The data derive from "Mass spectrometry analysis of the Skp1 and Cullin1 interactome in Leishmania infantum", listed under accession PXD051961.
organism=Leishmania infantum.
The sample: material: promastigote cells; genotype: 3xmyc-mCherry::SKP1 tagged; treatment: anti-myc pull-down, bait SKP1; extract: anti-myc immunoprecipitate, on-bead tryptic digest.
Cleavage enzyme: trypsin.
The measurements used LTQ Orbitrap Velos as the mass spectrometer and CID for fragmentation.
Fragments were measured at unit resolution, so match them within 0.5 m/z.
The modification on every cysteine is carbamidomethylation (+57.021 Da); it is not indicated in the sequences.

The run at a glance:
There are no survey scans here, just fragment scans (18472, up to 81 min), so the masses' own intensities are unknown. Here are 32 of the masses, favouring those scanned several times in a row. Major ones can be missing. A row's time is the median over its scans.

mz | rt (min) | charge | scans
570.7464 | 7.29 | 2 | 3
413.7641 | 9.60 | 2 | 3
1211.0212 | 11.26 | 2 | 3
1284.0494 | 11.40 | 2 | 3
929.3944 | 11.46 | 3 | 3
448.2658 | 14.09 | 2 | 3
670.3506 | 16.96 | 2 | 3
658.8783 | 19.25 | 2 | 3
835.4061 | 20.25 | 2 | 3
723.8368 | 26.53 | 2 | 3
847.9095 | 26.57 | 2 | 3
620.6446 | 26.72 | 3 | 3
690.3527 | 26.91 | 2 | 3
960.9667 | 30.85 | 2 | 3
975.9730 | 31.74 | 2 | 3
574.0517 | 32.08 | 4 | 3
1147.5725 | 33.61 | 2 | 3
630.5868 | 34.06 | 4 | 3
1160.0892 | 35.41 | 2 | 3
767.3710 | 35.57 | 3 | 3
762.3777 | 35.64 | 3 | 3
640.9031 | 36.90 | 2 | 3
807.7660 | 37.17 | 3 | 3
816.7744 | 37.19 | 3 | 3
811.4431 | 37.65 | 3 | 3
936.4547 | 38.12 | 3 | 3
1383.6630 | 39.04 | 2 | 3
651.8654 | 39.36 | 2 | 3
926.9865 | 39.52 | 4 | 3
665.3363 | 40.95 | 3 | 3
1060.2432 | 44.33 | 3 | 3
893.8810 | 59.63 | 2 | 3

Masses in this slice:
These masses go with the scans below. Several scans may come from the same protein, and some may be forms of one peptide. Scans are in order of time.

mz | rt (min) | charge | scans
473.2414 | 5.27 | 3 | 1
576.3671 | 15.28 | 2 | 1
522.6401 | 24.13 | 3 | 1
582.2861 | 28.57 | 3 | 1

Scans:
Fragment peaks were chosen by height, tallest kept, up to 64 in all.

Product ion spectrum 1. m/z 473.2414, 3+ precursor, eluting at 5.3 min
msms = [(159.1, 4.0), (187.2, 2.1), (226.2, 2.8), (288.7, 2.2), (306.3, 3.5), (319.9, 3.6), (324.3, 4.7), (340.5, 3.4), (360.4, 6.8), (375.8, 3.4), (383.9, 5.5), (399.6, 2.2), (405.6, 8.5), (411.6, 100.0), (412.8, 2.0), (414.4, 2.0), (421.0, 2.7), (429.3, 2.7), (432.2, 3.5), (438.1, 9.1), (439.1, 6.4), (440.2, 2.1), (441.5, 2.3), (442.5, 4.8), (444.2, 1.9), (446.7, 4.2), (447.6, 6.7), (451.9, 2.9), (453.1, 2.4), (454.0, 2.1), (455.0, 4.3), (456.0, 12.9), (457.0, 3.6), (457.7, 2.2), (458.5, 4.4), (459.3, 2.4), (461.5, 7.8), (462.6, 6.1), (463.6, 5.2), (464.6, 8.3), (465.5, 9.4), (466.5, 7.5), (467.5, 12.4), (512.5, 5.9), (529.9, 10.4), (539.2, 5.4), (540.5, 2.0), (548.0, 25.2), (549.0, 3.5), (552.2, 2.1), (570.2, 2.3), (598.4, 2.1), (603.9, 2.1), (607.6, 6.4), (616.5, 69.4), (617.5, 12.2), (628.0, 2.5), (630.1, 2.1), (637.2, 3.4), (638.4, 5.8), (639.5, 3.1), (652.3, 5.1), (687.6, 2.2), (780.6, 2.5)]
Candidates: {"SVHAAADKYDVNK": 0.99}
From: 40S ribosomal protein S8 (LINF_240026900, A0A6L0XF63)
What each peak is: {"187.2": "b2", "324.3": "b3", "360.4": "y3", "411.6": "y11+++", "467.5": "precursor-H2O+++", "529.9": "b10++", "548.0": "y10++", "616.5": "y11++", "638.4": "y5", "639.5": "y5 isotope", "652.3": "b7", "780.6": "b8"}

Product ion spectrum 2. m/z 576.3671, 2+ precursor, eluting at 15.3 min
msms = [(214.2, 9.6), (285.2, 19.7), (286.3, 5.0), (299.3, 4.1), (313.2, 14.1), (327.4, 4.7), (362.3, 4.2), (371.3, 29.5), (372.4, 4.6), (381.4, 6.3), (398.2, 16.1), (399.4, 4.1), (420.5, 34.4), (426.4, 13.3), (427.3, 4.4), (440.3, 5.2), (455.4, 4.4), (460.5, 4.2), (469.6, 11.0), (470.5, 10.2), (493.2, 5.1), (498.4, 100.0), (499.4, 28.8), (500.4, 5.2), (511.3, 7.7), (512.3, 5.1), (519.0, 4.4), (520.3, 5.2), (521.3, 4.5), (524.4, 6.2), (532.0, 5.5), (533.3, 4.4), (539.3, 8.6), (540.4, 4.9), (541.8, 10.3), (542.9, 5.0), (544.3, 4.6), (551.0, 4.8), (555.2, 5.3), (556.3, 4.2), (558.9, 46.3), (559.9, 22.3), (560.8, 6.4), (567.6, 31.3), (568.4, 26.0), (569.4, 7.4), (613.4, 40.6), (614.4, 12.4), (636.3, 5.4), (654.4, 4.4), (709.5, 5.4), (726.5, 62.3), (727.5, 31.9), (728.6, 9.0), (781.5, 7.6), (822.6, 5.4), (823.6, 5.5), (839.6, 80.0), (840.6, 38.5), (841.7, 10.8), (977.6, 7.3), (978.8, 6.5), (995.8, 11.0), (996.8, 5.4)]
Candidates: {"GVGVIINKPVR": 0.99}
From: 60S_ribosomal_protein_L21_-_putative (LINF_160009700, A0A6L0X5K4)
What each peak is: {"214.2": "b3", "285.2": "a4", "313.2": "b4", "371.3": "y3", "372.4": "y3 isotope", "420.5": "y7++", "426.4": "b5", "427.3": "b5 isotope", "498.4": "y9++", "499.4": "y4", "500.4": "y4 isotope", "539.3": "b6", "567.6": "precursor-H2O++", "613.4": "y5", "614.4": "y5 isotope", "636.3": "b7-NH3", "709.5": "y6-NH3", "726.5": "y6", "727.5": "y6 isotope", "781.5": "b8", "822.6": "y7-NH3", "839.6": "y7", "840.6": "y7 isotope", "995.8": "y9", "996.8": "y9 isotope"}

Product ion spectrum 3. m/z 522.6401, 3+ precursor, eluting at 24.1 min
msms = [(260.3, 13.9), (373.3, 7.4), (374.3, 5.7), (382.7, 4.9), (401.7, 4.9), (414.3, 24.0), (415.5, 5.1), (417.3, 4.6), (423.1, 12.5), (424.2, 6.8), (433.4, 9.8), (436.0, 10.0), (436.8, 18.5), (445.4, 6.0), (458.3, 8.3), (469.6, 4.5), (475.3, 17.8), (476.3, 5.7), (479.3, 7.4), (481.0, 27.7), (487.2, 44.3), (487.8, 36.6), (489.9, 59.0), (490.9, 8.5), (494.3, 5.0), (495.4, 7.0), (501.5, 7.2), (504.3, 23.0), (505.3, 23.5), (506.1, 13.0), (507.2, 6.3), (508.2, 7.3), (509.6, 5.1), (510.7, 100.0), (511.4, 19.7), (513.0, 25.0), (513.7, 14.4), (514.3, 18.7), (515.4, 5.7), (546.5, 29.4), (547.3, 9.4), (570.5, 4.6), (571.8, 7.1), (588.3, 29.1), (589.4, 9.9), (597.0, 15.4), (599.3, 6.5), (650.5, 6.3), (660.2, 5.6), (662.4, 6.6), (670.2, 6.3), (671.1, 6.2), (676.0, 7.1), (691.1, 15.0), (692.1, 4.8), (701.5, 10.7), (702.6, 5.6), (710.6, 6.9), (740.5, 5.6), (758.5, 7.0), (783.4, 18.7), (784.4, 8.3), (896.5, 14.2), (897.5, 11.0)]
Candidates: {"KHGAPSVSTILTNIK": 0.99}
From: 60S_ribosomal_protein_L21_-_putative (LINF_160009700, A0A6L0X5K4)
What each peak is: {"260.3": "y2", "401.7": "y7++", "433.4": "b9++", "445.4": "y8++", "458.3": "y4-NH3", "475.3": "y4", "476.3": "y4 isotope", "481.0": "b10-H2O++", "489.9": "b10++", "546.5": "b11++", "570.5": "y5-H2O", "588.3": "y5", "589.4": "y5 isotope", "597.0": "b12++", "701.5": "y6", "702.6": "y6 isotope"}

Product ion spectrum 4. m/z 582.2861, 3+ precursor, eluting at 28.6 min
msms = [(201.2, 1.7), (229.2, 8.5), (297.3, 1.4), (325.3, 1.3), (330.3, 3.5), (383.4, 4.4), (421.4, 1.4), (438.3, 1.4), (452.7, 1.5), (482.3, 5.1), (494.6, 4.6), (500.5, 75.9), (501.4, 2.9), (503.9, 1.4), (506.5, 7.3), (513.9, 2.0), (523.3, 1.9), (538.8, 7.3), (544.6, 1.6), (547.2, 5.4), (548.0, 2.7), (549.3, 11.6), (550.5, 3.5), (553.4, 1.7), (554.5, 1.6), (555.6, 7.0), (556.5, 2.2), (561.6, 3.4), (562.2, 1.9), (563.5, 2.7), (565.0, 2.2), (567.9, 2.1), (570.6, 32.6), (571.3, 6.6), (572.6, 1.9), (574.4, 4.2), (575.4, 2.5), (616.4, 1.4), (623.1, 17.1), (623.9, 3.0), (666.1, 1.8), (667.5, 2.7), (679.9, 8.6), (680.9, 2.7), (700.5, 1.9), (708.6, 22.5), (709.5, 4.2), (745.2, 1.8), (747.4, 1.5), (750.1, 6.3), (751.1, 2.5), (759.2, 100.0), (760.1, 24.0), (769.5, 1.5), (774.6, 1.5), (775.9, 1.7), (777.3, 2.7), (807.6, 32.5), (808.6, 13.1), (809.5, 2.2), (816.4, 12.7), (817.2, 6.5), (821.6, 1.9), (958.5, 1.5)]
Candidates: {"LDTGNFAWASEAVAHR": 0.99}
From: 40S ribosomal protein S8 (LINF_240026900, A0A6L0XF63)
What each peak is: {"229.2": "b2", "330.3": "b3", "383.4": "y3", "482.3": "y4", "500.5": "y14-H2O+++", "513.9": "y9++", "549.3": "y10++", "623.1": "y11++", "679.9": "y12++", "708.6": "y13++ or b14-H2O++", "759.2": "y14++", "807.6": "y15-H2O++", "816.4": "y15++"}

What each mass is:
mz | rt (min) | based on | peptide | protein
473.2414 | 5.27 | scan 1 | SVHAAADKYDVNK | 40S ribosomal protein S8 (A0A6L0XF63)
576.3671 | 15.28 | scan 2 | GVGVIINKPVR | 60S_ribosomal_protein_L21_-_putative (A0A6L0X5K4)
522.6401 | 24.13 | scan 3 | KHGAPSVSTILTNIK | 60S_ribosomal_protein_L21_-_putative (A0A6L0X5K4)
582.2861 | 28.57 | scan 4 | LDTGNFAWASEAVAHR | 40S ribosomal protein S8 (A0A6L0XF63)

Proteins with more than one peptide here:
- Scans 1 and 4: 2 peptides of 40S ribosomal protein S8 (LINF_240026900, A0A6L0XF63). These scans cover residues 60-75 and 141-153 of its 220 residues.
- Scans 2 and 3: 2 peptides of 60S_ribosomal_protein_L21_-_putative (LINF_160009700, A0A6L0X5K4). These scans cover residues 21-35 and 71-81 of its 159 residues.